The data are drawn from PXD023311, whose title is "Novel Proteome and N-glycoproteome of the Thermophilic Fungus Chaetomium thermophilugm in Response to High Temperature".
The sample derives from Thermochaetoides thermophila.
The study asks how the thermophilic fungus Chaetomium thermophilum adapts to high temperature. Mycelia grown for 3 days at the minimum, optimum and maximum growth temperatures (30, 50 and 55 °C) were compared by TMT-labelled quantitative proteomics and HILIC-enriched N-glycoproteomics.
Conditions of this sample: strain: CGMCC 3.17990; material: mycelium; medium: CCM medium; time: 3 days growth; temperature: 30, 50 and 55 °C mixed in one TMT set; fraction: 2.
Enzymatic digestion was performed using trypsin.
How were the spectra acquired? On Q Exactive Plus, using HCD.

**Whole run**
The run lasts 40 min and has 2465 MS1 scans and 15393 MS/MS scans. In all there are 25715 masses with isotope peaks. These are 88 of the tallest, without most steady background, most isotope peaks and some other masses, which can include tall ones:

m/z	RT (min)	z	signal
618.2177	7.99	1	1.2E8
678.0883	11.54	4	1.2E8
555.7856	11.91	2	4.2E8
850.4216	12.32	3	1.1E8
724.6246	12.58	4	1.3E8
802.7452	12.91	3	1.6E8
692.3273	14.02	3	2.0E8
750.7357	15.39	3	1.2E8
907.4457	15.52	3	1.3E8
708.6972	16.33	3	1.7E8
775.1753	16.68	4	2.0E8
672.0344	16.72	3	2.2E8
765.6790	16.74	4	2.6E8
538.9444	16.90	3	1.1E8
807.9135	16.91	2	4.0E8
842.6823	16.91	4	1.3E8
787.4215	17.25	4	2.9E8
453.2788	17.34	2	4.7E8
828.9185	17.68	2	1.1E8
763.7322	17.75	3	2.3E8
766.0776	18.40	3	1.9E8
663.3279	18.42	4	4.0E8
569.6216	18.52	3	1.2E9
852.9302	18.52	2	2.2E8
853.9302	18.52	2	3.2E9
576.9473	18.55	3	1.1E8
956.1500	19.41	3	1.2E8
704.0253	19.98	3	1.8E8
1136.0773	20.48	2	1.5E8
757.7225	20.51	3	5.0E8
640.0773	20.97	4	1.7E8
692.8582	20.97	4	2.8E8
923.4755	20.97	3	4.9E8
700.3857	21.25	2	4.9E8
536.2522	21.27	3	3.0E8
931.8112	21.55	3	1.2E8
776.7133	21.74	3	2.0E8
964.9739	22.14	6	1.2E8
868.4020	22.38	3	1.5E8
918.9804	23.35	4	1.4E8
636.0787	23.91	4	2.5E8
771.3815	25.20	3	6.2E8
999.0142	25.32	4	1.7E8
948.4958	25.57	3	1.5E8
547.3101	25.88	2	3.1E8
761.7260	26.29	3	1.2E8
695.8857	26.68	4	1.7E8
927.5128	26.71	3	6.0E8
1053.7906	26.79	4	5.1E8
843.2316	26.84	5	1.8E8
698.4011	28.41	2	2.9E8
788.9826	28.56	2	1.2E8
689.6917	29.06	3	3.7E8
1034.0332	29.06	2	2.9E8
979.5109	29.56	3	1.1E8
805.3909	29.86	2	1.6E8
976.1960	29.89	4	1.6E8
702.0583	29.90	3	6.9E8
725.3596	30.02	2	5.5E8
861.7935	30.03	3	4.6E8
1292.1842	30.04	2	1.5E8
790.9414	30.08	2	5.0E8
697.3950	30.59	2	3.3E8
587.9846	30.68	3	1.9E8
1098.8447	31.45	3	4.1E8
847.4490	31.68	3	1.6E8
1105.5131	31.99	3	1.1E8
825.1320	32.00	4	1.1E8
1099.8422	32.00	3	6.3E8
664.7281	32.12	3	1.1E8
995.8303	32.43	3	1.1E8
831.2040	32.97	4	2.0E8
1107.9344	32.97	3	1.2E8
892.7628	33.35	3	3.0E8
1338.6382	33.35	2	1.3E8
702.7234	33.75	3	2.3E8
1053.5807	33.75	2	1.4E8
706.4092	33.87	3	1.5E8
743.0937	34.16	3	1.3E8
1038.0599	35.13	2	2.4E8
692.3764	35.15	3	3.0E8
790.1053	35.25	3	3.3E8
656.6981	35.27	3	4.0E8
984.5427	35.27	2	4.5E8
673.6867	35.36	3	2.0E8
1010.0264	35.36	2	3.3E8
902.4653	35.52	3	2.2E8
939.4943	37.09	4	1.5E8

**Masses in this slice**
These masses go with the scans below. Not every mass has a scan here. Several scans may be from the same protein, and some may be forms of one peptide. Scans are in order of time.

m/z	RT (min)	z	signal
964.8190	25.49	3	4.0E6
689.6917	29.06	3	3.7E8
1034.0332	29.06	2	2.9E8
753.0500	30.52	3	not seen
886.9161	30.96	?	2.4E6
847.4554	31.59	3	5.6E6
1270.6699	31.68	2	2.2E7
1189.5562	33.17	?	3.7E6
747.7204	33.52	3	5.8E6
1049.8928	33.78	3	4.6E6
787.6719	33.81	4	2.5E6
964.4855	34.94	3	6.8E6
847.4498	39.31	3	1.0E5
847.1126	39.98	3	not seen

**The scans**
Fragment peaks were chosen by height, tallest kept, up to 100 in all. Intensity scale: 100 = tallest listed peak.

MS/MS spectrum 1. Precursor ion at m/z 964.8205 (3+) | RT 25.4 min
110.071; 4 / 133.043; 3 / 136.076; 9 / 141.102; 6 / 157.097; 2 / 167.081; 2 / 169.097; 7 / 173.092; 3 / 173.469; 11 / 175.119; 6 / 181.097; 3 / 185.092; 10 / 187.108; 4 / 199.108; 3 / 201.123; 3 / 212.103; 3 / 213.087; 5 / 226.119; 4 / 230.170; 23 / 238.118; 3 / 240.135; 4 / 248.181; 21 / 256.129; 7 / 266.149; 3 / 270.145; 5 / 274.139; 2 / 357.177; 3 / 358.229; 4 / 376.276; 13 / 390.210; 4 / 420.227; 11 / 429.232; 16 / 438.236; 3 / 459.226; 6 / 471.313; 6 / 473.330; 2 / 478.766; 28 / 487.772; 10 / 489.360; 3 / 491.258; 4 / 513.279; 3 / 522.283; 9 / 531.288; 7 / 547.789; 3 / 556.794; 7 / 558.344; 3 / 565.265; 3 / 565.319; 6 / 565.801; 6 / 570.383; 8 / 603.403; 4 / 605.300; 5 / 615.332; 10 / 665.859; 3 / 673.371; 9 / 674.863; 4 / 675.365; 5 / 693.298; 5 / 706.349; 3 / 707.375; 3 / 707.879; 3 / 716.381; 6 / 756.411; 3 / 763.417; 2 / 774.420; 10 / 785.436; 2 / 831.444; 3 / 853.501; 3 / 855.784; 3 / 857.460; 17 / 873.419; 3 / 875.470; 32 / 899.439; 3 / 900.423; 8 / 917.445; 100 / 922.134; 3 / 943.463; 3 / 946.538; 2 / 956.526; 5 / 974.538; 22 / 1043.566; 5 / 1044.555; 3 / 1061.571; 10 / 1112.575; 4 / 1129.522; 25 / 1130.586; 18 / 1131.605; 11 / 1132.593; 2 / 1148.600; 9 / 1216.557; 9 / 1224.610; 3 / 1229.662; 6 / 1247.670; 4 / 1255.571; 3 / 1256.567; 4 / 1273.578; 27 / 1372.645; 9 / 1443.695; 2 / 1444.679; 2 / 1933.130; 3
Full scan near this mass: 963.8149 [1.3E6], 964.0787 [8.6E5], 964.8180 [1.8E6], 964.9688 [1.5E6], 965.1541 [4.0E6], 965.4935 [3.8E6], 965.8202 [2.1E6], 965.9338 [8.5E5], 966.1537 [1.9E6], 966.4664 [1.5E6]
First choice: (+229.16)-QLSDTTVSSVTTAVGSPDPNTNTGTGR
Match probability: 99%
Explained peaks:
  917.445 y9
  875.470 b6
  1273.578 y13
  1129.522 y11
  230.170 intact tag
  974.538 b7
  1130.586 b9-H2O
  857.460 b6-H2O
  1061.571 b8
  774.420 b5
  185.092 internal SP
  1372.645 y14
  1148.600 b9
  673.371 b4
  1216.557 y12
  900.423 y9-NH3
  169.097 internal VS-H2O
  256.129 internal VSS-H2O
  175.119 y1
  471.313 b2
  1229.662 b10-H2O
  459.226 y9++
  956.526 b7-H2O
  213.087 internal PD
  1043.566 b8-H2O
  605.300 y6
  390.210 y4
  1247.670 b10
  187.108 internal VS
  358.229 b1
  491.258 y5
  1256.567 y13-H2O isotope
  212.103 internal PN
  706.349 y7
  173.092 internal TA
  565.265 y11++
  201.123 internal LS
  899.439 y9-H2O
  1255.571 y13-H2O
  756.411 b5-H2O
  558.344 b3
  946.538 a7
  157.097 internal VG
  1443.695 y15
  274.139 internal VSS
  167.081 internal SP-H2O

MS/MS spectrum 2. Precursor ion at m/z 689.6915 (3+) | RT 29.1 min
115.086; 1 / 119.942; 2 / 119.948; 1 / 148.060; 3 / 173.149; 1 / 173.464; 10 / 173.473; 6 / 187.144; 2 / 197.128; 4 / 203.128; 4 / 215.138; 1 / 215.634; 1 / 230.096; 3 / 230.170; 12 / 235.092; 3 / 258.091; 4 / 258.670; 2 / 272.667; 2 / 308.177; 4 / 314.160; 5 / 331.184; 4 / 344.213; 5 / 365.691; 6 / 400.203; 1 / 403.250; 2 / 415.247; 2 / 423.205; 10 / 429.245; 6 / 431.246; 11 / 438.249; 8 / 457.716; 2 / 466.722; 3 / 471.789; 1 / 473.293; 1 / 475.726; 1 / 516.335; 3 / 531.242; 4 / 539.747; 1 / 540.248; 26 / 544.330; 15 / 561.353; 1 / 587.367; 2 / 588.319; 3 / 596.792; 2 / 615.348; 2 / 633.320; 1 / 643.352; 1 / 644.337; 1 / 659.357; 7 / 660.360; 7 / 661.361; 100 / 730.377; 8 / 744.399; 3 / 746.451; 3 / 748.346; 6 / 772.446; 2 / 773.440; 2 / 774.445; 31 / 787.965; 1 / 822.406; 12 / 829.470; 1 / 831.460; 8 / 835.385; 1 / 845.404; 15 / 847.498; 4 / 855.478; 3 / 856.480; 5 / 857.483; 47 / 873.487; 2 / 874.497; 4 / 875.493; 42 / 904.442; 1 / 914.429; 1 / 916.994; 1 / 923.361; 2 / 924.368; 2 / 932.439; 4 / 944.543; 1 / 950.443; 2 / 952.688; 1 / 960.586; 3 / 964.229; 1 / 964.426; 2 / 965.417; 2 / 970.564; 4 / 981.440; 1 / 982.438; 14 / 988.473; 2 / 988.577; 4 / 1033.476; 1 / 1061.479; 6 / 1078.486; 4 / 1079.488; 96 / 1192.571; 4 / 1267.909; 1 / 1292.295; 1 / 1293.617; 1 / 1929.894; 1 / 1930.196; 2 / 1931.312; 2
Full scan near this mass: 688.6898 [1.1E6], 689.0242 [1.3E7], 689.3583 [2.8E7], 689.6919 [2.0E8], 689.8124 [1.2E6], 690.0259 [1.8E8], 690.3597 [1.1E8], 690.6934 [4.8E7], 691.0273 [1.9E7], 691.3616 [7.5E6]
First choice: (+229.16)-NSLN(+0.98)ITLPC(+57.02)K(+229.16)DDSE with an M+2 precursor
Match probability: 90%
Explained peaks:
  661.361 b4 2nd isotope
  1079.488 y7
  857.483 b6-H2O 2nd isotope
  875.493 b6 2nd isotope
  540.248 y7++
  845.404 internal PC(+57.02)K(+229.16)DD
  544.330 b3
  982.438 y6
  822.406 y5
  230.170 intact tag
  431.246 b2
  730.377 internal PC(+57.02)K(+229.16)D
  660.360 b4 isotope
  659.357 b4
  748.346 internal C(+57.02)K(+229.16)DD
  1061.479 y7-H2O
  344.213 b1
  856.480 b6-H2O isotope
  1192.571 y8
  531.242 y7-H2O++
  874.497 b6 isotope
  932.439 internal PC(+57.02)K(+229.16)DDS
  588.319 internal K(+229.16)DD
  148.060 y1
  516.335 a3
  855.478 b6-H2O
  235.092 y2
  615.348 internal PC(+57.02)K(+229.16)
  964.426 y6-H2O
  965.417 y6-NH3
  873.487 b6
  403.250 a2
  596.792 y8++
  772.446 b5
  1293.617 y9
  633.320 internal C(+57.02)K(+229.16)D

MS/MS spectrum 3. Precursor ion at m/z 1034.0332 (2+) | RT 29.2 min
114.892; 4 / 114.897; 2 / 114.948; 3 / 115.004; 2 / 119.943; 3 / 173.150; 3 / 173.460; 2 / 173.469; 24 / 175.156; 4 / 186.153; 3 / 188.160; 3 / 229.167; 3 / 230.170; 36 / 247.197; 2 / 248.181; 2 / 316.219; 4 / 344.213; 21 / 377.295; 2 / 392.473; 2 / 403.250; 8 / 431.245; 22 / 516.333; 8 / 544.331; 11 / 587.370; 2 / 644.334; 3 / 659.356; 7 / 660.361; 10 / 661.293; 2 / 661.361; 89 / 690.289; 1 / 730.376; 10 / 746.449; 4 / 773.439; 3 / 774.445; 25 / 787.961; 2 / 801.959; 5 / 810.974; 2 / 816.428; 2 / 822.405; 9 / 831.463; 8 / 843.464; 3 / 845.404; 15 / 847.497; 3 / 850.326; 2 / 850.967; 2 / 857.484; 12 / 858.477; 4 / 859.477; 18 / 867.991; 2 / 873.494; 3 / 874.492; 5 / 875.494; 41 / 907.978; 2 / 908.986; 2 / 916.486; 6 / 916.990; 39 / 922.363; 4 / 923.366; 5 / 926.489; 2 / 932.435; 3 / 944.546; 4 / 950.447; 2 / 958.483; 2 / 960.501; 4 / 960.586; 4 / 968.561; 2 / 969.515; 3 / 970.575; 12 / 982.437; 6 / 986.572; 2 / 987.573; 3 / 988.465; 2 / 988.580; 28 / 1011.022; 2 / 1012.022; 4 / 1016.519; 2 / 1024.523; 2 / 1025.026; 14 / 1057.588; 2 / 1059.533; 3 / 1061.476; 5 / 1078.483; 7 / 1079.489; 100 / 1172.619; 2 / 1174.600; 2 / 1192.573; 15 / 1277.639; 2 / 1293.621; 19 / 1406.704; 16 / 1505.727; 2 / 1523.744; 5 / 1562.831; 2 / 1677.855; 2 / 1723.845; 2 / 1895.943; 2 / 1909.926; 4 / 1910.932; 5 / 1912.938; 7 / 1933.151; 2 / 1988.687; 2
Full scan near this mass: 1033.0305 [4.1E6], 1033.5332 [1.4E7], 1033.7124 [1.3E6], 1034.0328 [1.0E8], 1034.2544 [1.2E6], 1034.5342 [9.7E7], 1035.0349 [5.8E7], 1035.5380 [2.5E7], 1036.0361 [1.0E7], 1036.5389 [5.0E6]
First choice: (+229.16)-NSLN(+0.98)ITLPC(+57.02)K(+229.16)DDSE with an M+2 precursor
Match probability: 90%
Explained peaks:
  1079.489 y7
  661.361 b4 2nd isotope
  875.494 b6 2nd isotope
  230.170 intact tag
  988.580 b7 2nd isotope
  431.245 b2
  344.213 b1
  1293.621 y9
  1406.704 y10
  845.404 internal PC(+57.02)K(+229.16)DD
  1192.573 y8
  1025.026 precursor-NH3++ isotope
  544.331 b3
  660.361 b4 isotope
  730.376 internal PC(+57.02)K(+229.16)D
  822.405 y5
  403.250 a2
  516.333 a3
  659.356 b4
  982.437 y6
  874.492 b6 isotope
  1061.476 y7-H2O
  316.219 a1
  858.477 b11++
  873.494 b6
  932.435 internal PC(+57.02)K(+229.16)DDS
  987.573 b7 isotope
  1024.523 precursor-NH3++
  986.572 b7
  968.561 b7-H2O

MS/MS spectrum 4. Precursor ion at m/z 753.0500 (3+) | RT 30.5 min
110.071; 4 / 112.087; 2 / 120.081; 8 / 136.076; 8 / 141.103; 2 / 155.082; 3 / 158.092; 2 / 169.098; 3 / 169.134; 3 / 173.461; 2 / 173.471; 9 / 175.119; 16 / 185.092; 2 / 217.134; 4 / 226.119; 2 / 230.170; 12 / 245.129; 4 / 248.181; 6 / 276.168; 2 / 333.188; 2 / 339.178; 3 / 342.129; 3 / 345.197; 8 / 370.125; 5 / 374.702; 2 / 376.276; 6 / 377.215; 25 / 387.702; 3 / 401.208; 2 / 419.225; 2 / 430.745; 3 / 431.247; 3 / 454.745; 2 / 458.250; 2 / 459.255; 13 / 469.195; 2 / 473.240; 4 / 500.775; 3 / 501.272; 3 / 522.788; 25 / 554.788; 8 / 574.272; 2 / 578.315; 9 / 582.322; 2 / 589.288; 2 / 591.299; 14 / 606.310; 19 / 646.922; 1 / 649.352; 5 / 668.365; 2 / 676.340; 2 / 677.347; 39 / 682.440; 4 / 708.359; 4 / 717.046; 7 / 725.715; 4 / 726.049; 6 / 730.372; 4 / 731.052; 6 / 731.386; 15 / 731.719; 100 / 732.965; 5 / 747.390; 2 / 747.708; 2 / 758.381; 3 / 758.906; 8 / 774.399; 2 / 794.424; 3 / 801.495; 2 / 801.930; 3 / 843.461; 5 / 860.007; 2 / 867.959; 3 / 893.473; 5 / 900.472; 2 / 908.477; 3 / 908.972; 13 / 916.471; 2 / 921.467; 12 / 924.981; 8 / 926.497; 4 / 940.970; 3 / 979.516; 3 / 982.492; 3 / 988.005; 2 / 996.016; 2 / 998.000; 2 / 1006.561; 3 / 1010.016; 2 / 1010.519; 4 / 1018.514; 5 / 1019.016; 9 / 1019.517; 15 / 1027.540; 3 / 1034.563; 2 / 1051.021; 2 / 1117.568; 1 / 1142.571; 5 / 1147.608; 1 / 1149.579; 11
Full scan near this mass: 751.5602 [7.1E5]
First choice: (+229.16)-DNFAPFIDTM(+15.99)LRPN(+0.98)TTR with an M+2 precursor
Match probability: 90%
Explained peaks:
  731.719 precursor-CH4SO+++ 2nd isotope
  677.347 b4
  377.215 y3
  606.310 b3
  175.119 y1
  731.386 precursor-CH4SO+++ isotope
  921.467 b6
  230.170 intact tag
  1149.579 b8
  578.315 a3
  120.081 immonium F
  345.197 b1
  731.052 precursor-CH4SO+++
  649.352 a4
  893.473 a6
  473.240 internal PFID
  431.247 a2
  774.399 b5
  158.092 y1-NH3
  112.087 immonium R-NH3
  276.168 y2

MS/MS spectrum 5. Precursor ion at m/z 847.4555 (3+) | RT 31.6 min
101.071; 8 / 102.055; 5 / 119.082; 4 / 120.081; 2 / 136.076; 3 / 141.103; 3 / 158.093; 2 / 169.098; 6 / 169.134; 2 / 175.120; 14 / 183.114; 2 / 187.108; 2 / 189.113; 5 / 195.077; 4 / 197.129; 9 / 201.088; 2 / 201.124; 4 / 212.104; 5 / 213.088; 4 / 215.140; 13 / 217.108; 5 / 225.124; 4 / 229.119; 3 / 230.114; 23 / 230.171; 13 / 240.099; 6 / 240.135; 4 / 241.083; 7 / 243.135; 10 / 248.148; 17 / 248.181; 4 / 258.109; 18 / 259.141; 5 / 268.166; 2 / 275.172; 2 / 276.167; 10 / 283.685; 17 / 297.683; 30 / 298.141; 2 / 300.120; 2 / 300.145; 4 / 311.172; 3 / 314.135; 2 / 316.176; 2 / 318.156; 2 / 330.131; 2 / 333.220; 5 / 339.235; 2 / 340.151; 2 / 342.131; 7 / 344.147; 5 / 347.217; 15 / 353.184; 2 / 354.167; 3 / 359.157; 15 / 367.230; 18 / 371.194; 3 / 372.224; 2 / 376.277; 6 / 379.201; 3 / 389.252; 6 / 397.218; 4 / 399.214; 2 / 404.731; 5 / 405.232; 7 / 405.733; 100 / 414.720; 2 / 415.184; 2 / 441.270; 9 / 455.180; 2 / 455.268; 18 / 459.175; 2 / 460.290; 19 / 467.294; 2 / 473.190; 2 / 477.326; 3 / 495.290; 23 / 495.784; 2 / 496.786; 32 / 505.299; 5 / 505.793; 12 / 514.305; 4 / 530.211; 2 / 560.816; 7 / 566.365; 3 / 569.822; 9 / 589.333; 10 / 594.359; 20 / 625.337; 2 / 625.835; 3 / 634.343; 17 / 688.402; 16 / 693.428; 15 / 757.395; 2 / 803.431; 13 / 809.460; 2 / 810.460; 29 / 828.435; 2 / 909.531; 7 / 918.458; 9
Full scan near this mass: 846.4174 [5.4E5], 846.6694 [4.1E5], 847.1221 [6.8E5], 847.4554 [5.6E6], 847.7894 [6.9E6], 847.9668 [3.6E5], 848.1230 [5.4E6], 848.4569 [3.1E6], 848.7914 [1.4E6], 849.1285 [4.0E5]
First choice: (+229.16)-HQVVNVTQEIEIDDVEALTR with an M+3 precursor
Match probability: 80%
Other candidates: (+229.16)-HQVVN(+0.98)VTQEIEIDDVEALTR with an M+2 precursor (15%)
Explained peaks, assuming the first:
  297.683 b3++
  810.460 b12++
  495.290 b2
  594.359 b3
  460.290 y4
  367.230 b1
  248.148 b2++
  688.402 y6
  347.217 b4++
  359.157 internal TQE
  693.428 b4
  175.120 y1
  230.171 intact tag
  803.431 y7
  276.167 y2
  589.333 y5
  918.458 y8
  101.071 immonium Q
  389.252 y3
  259.141 y2-NH3
  102.055 immonium E
  344.147 internal IDD
  566.365 a3
  371.194 internal QEI
  372.224 y3-NH3
  459.175 internal DDVE
  158.093 y1-NH3
  339.235 a1
  330.131 internal DDV
  415.184 internal DVEA
  353.184 internal QEI-H2O
  495.784 b7-NH3++
  473.190 internal EIDD
  467.294 a2

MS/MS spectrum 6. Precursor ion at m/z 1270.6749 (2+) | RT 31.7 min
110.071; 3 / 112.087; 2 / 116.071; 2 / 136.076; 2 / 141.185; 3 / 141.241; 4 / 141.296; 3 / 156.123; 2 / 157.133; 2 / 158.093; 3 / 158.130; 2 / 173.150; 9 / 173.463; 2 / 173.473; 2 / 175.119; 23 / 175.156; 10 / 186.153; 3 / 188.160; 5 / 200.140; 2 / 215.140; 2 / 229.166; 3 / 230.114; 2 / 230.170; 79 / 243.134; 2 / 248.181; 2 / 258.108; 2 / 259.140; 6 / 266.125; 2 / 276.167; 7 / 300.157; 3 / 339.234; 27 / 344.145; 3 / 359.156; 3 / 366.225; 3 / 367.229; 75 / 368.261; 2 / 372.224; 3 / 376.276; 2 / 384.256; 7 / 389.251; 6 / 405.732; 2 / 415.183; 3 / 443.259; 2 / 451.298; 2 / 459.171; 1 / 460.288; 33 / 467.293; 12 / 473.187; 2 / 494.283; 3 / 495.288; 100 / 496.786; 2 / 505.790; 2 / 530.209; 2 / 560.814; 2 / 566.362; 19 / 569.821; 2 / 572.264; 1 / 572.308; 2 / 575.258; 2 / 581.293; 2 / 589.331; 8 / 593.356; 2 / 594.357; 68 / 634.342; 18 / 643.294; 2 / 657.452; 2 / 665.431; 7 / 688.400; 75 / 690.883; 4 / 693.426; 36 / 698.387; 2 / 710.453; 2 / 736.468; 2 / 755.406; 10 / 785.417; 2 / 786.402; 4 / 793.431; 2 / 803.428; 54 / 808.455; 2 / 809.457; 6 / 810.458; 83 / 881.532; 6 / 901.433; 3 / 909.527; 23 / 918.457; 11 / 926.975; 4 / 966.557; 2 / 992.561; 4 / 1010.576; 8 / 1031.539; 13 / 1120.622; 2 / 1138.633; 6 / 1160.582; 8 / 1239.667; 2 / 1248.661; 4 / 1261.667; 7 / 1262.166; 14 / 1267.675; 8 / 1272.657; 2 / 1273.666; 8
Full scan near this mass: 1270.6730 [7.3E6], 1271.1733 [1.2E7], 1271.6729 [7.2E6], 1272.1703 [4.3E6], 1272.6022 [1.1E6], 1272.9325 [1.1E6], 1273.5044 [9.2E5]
First choice: (+229.16)-HQVVNVTQEIEIDDVEALTR with an M+3 precursor
Match probability: 45%
Other candidates: (+229.16)-HQVVN(+0.98)VTQEIEIDDVEALTR with an M+2 precursor (45%); (+229.16)-HQVVNVTQ(+0.98)EIEIDDVEALTR with an M+2 precursor (10%)
Explained peaks, assuming the first:
  495.288 b2
  810.458 b12++
  230.170 intact tag
  688.400 y6
  367.229 b1
  594.357 b3
  803.428 y7
  693.426 b4
  460.288 y4
  339.234 a1
  175.119 y1
  566.362 a3
  1031.539 y9
  467.293 a2
  918.457 y8
  1160.582 y10
  1273.666 y11
  589.331 y5
  665.431 a4
  276.167 y2
  259.140 y2-NH3
  389.251 y3
  786.402 y7-NH3
  372.224 y3-NH3
  110.071 immonium H
  344.145 internal IDD
  158.093 y1-NH3
  359.156 internal TQE
  901.433 y8-NH3
  300.157 internal VEA
  415.183 internal DVEA
  785.417 y7-H2O
  215.140 internal LT
  112.087 immonium R-NH3
  230.114 internal TQ
  243.134 internal EI
  258.108 internal QE
  443.259 y4-NH3
  473.187 internal EIDD
  572.308 y5-NH3
  459.171 internal DDVE

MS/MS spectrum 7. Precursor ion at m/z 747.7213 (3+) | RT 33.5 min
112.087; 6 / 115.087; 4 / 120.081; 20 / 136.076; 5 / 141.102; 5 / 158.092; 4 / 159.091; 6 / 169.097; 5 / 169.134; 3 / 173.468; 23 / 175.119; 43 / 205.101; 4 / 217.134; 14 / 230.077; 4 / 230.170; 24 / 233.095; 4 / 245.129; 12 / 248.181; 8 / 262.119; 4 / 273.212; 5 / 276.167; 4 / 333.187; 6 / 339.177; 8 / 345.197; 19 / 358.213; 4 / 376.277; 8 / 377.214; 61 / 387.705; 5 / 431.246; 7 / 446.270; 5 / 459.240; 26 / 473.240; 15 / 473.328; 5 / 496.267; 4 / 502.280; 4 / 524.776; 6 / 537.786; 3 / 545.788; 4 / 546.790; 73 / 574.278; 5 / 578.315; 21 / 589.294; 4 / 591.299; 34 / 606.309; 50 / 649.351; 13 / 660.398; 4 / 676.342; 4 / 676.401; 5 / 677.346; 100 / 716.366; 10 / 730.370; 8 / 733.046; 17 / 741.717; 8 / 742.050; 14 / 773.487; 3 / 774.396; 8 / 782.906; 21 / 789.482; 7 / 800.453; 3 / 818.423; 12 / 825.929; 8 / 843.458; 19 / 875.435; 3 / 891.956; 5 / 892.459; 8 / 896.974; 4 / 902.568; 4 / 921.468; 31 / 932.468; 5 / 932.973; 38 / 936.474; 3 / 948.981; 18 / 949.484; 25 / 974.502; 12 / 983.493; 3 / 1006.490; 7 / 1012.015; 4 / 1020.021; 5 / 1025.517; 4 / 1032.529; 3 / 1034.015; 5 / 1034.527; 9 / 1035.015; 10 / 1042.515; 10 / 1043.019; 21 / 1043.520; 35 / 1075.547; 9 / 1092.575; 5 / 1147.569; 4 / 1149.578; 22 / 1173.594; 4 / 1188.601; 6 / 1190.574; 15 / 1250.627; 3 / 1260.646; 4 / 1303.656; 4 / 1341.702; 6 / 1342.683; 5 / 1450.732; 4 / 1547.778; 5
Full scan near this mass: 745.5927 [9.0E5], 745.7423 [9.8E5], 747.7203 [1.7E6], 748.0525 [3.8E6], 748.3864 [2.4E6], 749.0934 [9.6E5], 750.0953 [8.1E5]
First choice: (+229.16)-DNFAPFIDTMLRPN(+0.98)TTR with an M+2 precursor
Match probability: 90%
Explained peaks:
  677.346 b4
  377.214 y3
  606.309 b3
  175.119 y1
  921.468 b6
  459.240 b2
  230.170 intact tag
  1149.578 b8
  578.315 a3
  120.081 immonium F
  345.197 b1
  473.240 internal PFID
  649.351 a4
  825.929 b12++
  774.396 b5
  431.246 a2
  112.087 immonium R-NH3
  276.167 y2
  158.092 y1-NH3
  358.213 internal PFI
  502.280 internal TMLR
  545.788 y9++
  589.294 y5
  1250.627 b9

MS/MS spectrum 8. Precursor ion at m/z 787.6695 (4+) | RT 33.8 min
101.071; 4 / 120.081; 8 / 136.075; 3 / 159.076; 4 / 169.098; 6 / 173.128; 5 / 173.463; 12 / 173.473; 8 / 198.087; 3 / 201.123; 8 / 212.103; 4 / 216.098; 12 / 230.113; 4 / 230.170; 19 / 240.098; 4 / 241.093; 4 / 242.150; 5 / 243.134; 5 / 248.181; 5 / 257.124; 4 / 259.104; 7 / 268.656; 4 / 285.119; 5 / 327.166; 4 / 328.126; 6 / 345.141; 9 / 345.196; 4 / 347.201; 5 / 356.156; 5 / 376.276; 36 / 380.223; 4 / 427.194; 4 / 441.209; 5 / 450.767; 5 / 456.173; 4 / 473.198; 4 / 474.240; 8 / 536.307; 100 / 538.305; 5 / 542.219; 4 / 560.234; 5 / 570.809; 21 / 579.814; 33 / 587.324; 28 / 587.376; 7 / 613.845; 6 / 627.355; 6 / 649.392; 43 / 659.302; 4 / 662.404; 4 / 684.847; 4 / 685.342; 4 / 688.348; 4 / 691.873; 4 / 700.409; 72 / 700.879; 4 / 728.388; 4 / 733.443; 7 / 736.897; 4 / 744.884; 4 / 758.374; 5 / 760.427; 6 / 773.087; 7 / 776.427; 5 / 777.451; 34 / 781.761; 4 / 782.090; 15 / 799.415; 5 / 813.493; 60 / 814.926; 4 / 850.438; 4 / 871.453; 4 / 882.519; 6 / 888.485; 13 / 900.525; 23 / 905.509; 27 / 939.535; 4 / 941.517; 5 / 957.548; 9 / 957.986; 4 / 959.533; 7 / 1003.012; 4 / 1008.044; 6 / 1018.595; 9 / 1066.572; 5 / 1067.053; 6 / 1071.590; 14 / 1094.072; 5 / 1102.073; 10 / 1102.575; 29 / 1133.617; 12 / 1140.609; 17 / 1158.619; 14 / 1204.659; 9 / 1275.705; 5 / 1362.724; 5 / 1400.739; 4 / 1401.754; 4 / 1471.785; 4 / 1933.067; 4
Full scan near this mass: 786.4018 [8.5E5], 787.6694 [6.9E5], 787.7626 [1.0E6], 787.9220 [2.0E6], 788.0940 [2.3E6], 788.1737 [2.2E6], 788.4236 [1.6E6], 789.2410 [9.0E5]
First choice: (+229.16)-DELILSGNSLEAVSQSAADIQQIC(+57.02)K(+229.16)
Match probability: 99%
Explained peaks:
  536.307 y2
  700.409 b4
  813.493 b5
  649.392 y3
  376.276 y1
  777.451 y4
  587.324 b3
  905.509 y5
  900.525 b6
  230.170 intact tag
  1140.609 b9-H2O
  1071.590 b8
  1158.619 b9
  888.485 y5-NH3
  216.098 internal SQ
  1133.617 y7
  1204.659 y8
  345.141 internal SAAD
  957.548 b7
  1018.595 y6
  201.123 internal LS
  474.240 b2
  259.104 internal SGN
  760.427 y4-NH3
  882.519 b6-H2O
  243.134 internal EL
  1275.705 y9
  1362.724 y10
  242.150 internal IQ
  173.128 internal LS-CO
  159.076 internal SA
  1471.785 b12
  939.535 b7-H2O
  1401.754 b11 isotope
  257.124 internal QQ
  1400.739 b11
  212.103 internal SAA-H2O
  101.071 immonium Q
  230.113 internal SAA
  241.093 internal SGN-H2O
  736.897 y11-H2O++
  268.656 y2++
  345.196 b1
  198.087 internal SQ-H2O

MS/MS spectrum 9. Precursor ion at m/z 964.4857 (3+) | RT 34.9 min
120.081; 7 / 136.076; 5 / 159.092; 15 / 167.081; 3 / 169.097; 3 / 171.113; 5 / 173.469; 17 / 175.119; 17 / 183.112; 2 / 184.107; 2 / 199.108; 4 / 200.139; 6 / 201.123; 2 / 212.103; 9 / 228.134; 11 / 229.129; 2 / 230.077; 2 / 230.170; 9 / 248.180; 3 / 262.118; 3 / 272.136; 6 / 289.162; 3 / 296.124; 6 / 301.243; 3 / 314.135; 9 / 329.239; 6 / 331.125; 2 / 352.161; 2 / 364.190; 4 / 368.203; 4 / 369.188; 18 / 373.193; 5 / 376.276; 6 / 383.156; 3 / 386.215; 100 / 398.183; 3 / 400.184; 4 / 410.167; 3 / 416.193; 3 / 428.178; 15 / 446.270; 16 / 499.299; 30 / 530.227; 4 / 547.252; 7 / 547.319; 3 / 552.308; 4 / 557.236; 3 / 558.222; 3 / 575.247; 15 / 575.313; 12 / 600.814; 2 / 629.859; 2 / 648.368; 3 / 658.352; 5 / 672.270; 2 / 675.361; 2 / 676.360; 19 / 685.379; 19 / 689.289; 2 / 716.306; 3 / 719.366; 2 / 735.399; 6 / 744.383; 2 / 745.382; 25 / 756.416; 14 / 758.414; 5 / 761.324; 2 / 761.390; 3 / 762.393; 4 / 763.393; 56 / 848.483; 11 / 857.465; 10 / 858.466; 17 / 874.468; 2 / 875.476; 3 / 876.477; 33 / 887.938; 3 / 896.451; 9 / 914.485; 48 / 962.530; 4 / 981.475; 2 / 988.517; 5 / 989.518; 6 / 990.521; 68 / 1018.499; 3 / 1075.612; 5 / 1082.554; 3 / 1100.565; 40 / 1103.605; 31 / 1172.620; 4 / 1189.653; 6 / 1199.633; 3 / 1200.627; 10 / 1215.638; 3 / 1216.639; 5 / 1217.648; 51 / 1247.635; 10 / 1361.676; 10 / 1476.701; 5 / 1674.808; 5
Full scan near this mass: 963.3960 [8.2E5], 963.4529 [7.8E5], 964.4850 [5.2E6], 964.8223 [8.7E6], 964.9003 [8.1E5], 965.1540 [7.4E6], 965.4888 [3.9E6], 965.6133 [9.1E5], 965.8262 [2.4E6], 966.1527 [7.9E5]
First choice: (+229.16)-VN(+0.98)ETSINLNPTDNFWGTAWIPNR with an M+2 precursor
Match probability: 90%
Explained peaks:
  386.215 y3
  990.521 b7 2nd isotope
  763.393 b5 2nd isotope
  1217.648 b9 2nd isotope
  914.485 y8
  1100.565 y9
  876.477 b6 2nd isotope
  499.299 y4
  685.379 y5
  369.188 y3-NH3
  858.466 y7 isotope
  175.119 y1
  159.092 immonium W
  575.247 internal PTDNF
  428.178 internal NPTD
  756.416 y6
  857.465 y7
  1361.676 y11
  1247.635 y10
  314.135 internal PTD
  230.170 intact tag
  120.081 immonium F
  989.518 b7 isotope
  296.124 internal PTD-H2O
  272.136 y2-NH3
  329.239 b1
  1476.701 y12
  1216.639 b9 isotope
  1674.808 y14
  988.517 b7
  368.203 y3-H2O
  762.393 b5 isotope
  1215.638 b9
  1082.554 y9-H2O
  289.162 y2
  875.476 b6 isotope
  301.243 a1
  761.390 b5
  416.193 internal WGTA
  874.468 b6
  331.125 internal TDN
  761.324 internal PTDNFW

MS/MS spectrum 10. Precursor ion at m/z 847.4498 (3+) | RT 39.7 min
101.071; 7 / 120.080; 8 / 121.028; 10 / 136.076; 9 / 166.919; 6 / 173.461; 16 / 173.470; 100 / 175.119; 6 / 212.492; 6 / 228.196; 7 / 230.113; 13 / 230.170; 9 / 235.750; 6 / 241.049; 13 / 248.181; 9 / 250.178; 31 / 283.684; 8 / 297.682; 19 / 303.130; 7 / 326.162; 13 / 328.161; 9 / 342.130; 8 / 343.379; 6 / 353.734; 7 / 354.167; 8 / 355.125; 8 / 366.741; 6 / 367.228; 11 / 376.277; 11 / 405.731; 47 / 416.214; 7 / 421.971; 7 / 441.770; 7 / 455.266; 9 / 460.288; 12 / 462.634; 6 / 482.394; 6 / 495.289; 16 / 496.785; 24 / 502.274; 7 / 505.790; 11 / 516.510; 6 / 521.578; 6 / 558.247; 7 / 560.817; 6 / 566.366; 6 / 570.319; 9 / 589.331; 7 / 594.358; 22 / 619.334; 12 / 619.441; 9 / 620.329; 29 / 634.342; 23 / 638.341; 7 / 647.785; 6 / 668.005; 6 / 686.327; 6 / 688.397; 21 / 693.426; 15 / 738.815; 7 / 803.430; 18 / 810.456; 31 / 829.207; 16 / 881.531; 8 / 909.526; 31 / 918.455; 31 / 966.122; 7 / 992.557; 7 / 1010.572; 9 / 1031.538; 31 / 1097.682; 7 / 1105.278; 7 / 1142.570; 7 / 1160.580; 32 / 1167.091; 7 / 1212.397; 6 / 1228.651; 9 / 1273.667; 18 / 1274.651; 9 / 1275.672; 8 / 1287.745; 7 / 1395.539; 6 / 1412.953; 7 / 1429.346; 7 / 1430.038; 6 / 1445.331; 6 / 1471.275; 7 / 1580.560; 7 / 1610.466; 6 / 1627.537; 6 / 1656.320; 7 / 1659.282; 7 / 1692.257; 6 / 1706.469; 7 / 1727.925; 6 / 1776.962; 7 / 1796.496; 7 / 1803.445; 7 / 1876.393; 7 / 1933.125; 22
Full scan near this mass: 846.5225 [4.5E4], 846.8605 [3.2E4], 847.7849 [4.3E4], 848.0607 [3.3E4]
First choice: (+229.16)-HQVVNVTQEIEIDDVEALTR with an M+3 precursor
Match probability: 45%
Other candidates: (+229.16)-HQVVN(+0.98)VTQEIEIDDVEALTR with an M+2 precursor (35%); (+229.16)-HQVVNVTQ(+0.98)EIEIDDVEALTR with an M+2 precursor (15%)
Explained peaks, assuming the first:
  1160.580 y10
  1031.538 y9
  918.455 y8
  810.456 b12++
  594.358 b3
  688.397 y6
  297.682 b3++
  803.430 y7
  1273.667 y11
  495.289 b2
  693.426 b4
  460.288 y4
  367.228 b1
  230.170 intact tag
  589.331 y5
  1142.570 y10-H2O
  101.071 immonium Q
  566.366 a3
  175.119 y1

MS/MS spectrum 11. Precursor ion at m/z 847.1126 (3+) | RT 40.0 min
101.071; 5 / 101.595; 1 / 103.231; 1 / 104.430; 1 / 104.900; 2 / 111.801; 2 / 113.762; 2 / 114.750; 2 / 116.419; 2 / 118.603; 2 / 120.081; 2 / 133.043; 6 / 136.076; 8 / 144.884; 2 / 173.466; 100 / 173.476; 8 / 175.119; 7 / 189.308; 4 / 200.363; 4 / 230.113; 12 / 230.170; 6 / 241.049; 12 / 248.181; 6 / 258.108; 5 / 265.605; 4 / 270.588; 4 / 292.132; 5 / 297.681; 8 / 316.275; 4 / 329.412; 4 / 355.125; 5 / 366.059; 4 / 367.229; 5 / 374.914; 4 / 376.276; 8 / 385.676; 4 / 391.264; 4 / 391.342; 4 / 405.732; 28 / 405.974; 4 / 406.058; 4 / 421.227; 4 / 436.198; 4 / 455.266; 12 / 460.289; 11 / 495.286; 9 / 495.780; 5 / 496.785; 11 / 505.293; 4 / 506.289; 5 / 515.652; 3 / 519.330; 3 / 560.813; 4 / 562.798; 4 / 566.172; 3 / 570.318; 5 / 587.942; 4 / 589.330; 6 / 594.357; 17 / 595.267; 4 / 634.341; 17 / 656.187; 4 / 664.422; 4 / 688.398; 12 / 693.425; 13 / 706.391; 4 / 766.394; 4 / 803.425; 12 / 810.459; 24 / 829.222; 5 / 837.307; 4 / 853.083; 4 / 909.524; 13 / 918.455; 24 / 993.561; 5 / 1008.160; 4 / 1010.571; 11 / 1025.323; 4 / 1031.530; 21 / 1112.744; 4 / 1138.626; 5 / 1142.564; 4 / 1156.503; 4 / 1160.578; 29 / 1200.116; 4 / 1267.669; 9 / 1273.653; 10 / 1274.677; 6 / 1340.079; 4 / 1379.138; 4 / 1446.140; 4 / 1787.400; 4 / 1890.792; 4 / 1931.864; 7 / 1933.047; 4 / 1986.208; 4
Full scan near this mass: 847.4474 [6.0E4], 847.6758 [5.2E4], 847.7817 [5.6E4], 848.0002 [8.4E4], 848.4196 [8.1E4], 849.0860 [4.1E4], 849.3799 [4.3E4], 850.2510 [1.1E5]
First choice: (+229.16)-HQVVN(+0.98)VTQEIEIDDVEALTR with an M+1 precursor
Match probability: 55%
Other candidates: (+229.16)-HQVVNVTQ(+0.98)EIEIDDVEALTR with an M+1 precursor (30%)
Explained peaks, assuming the first:
  1160.578 y10
  918.455 y8
  1031.530 y9
  594.357 b3
  693.425 b4
  688.398 y6
  803.425 y7
  460.289 y4
  1273.653 y11
  495.286 b2
  297.681 b3++
  175.119 y1
  589.330 y5
  230.170 intact tag
  367.229 b1
  101.071 immonium Q
  495.780 b7-H2O++
  1142.564 y10-H2O

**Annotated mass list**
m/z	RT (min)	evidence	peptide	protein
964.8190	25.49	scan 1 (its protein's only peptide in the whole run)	(+229.16)-QLSDTTVSSVTTAVGSPDPNTNTGTGR	Kelch repeat-containing protein (G0S878) (rests on one peptide)
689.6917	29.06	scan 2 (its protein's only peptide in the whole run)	(+229.16)-NSLN(+0.98)ITLPC(+57.02)K(+229.16)DDSE with an M+2 precursor	Uncharacterized protein (G0RZP6) (rests on one peptide)
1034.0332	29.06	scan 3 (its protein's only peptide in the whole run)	(+229.16)-NSLN(+0.98)ITLPC(+57.02)K(+229.16)DDSE with an M+2 precursor	Uncharacterized protein (G0RZP6) (rests on one peptide)
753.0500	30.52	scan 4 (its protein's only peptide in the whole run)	(+229.16)-DNFAPFIDTM(+15.99)LRPN(+0.98)TTR with an M+2 precursor	Kelch repeat-containing protein (G0S878) (rests on one peptide)
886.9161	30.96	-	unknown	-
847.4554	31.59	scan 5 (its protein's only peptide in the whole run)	(+229.16)-HQVVNVTQEIEIDDVEALTR with an M+3 precursor (uncertain)	Uncharacterized protein (G0RZP6) (rests on one peptide)
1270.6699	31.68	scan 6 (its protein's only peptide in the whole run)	(+229.16)-HQVVNVTQEIEIDDVEALTR with an M+3 precursor (uncertain)	Uncharacterized protein (G0RZP6) (rests on one peptide)
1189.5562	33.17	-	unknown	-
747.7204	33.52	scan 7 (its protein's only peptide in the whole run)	(+229.16)-DNFAPFIDTMLRPN(+0.98)TTR with an M+2 precursor	Kelch repeat-containing protein (G0S878) (rests on one peptide)
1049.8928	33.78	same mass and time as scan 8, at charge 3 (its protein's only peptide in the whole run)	(+229.16)-DELILSGNSLEAVSQSAADIQQIC(+57.02)K(+229.16)	60S ribosomal protein l9-like protein (G0S0E5) (rests on one peptide)
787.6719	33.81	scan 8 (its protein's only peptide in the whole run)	(+229.16)-DELILSGNSLEAVSQSAADIQQIC(+57.02)K(+229.16)	60S ribosomal protein l9-like protein (G0S0E5) (rests on one peptide)
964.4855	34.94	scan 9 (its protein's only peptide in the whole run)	(+229.16)-VN(+0.98)ETSINLNPTDNFWGTAWIPNR with an M+2 precursor	Uncharacterized protein (G0RZP6) (rests on one peptide)
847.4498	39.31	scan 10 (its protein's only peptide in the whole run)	(+229.16)-HQVVNVTQEIEIDDVEALTR with an M+3 precursor (uncertain)	Uncharacterized protein (G0RZP6) (rests on one peptide)
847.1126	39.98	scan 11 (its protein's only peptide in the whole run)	(+229.16)-HQVVN(+0.98)VTQEIEIDDVEALTR with an M+1 precursor (uncertain)	Uncharacterized protein (G0RZP6) (rests on one peptide)

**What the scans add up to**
- Scans 1, 4 and 7: 2 peptides of Kelch repeat-containing protein (CTHT_0037860, G0S878, Chaetomium thermophilum). These scans cover residues 164-180 and 781-807 of its 874 residues.
- Scans 2, 3, 5, 6, 9, 10 and 11: 3 peptides of Uncharacterized protein (CTHT_0003710, G0RZP6, Chaetomium thermophilum). These scans cover residues 133-152, 203-225 and 331-344 of its 344 residues.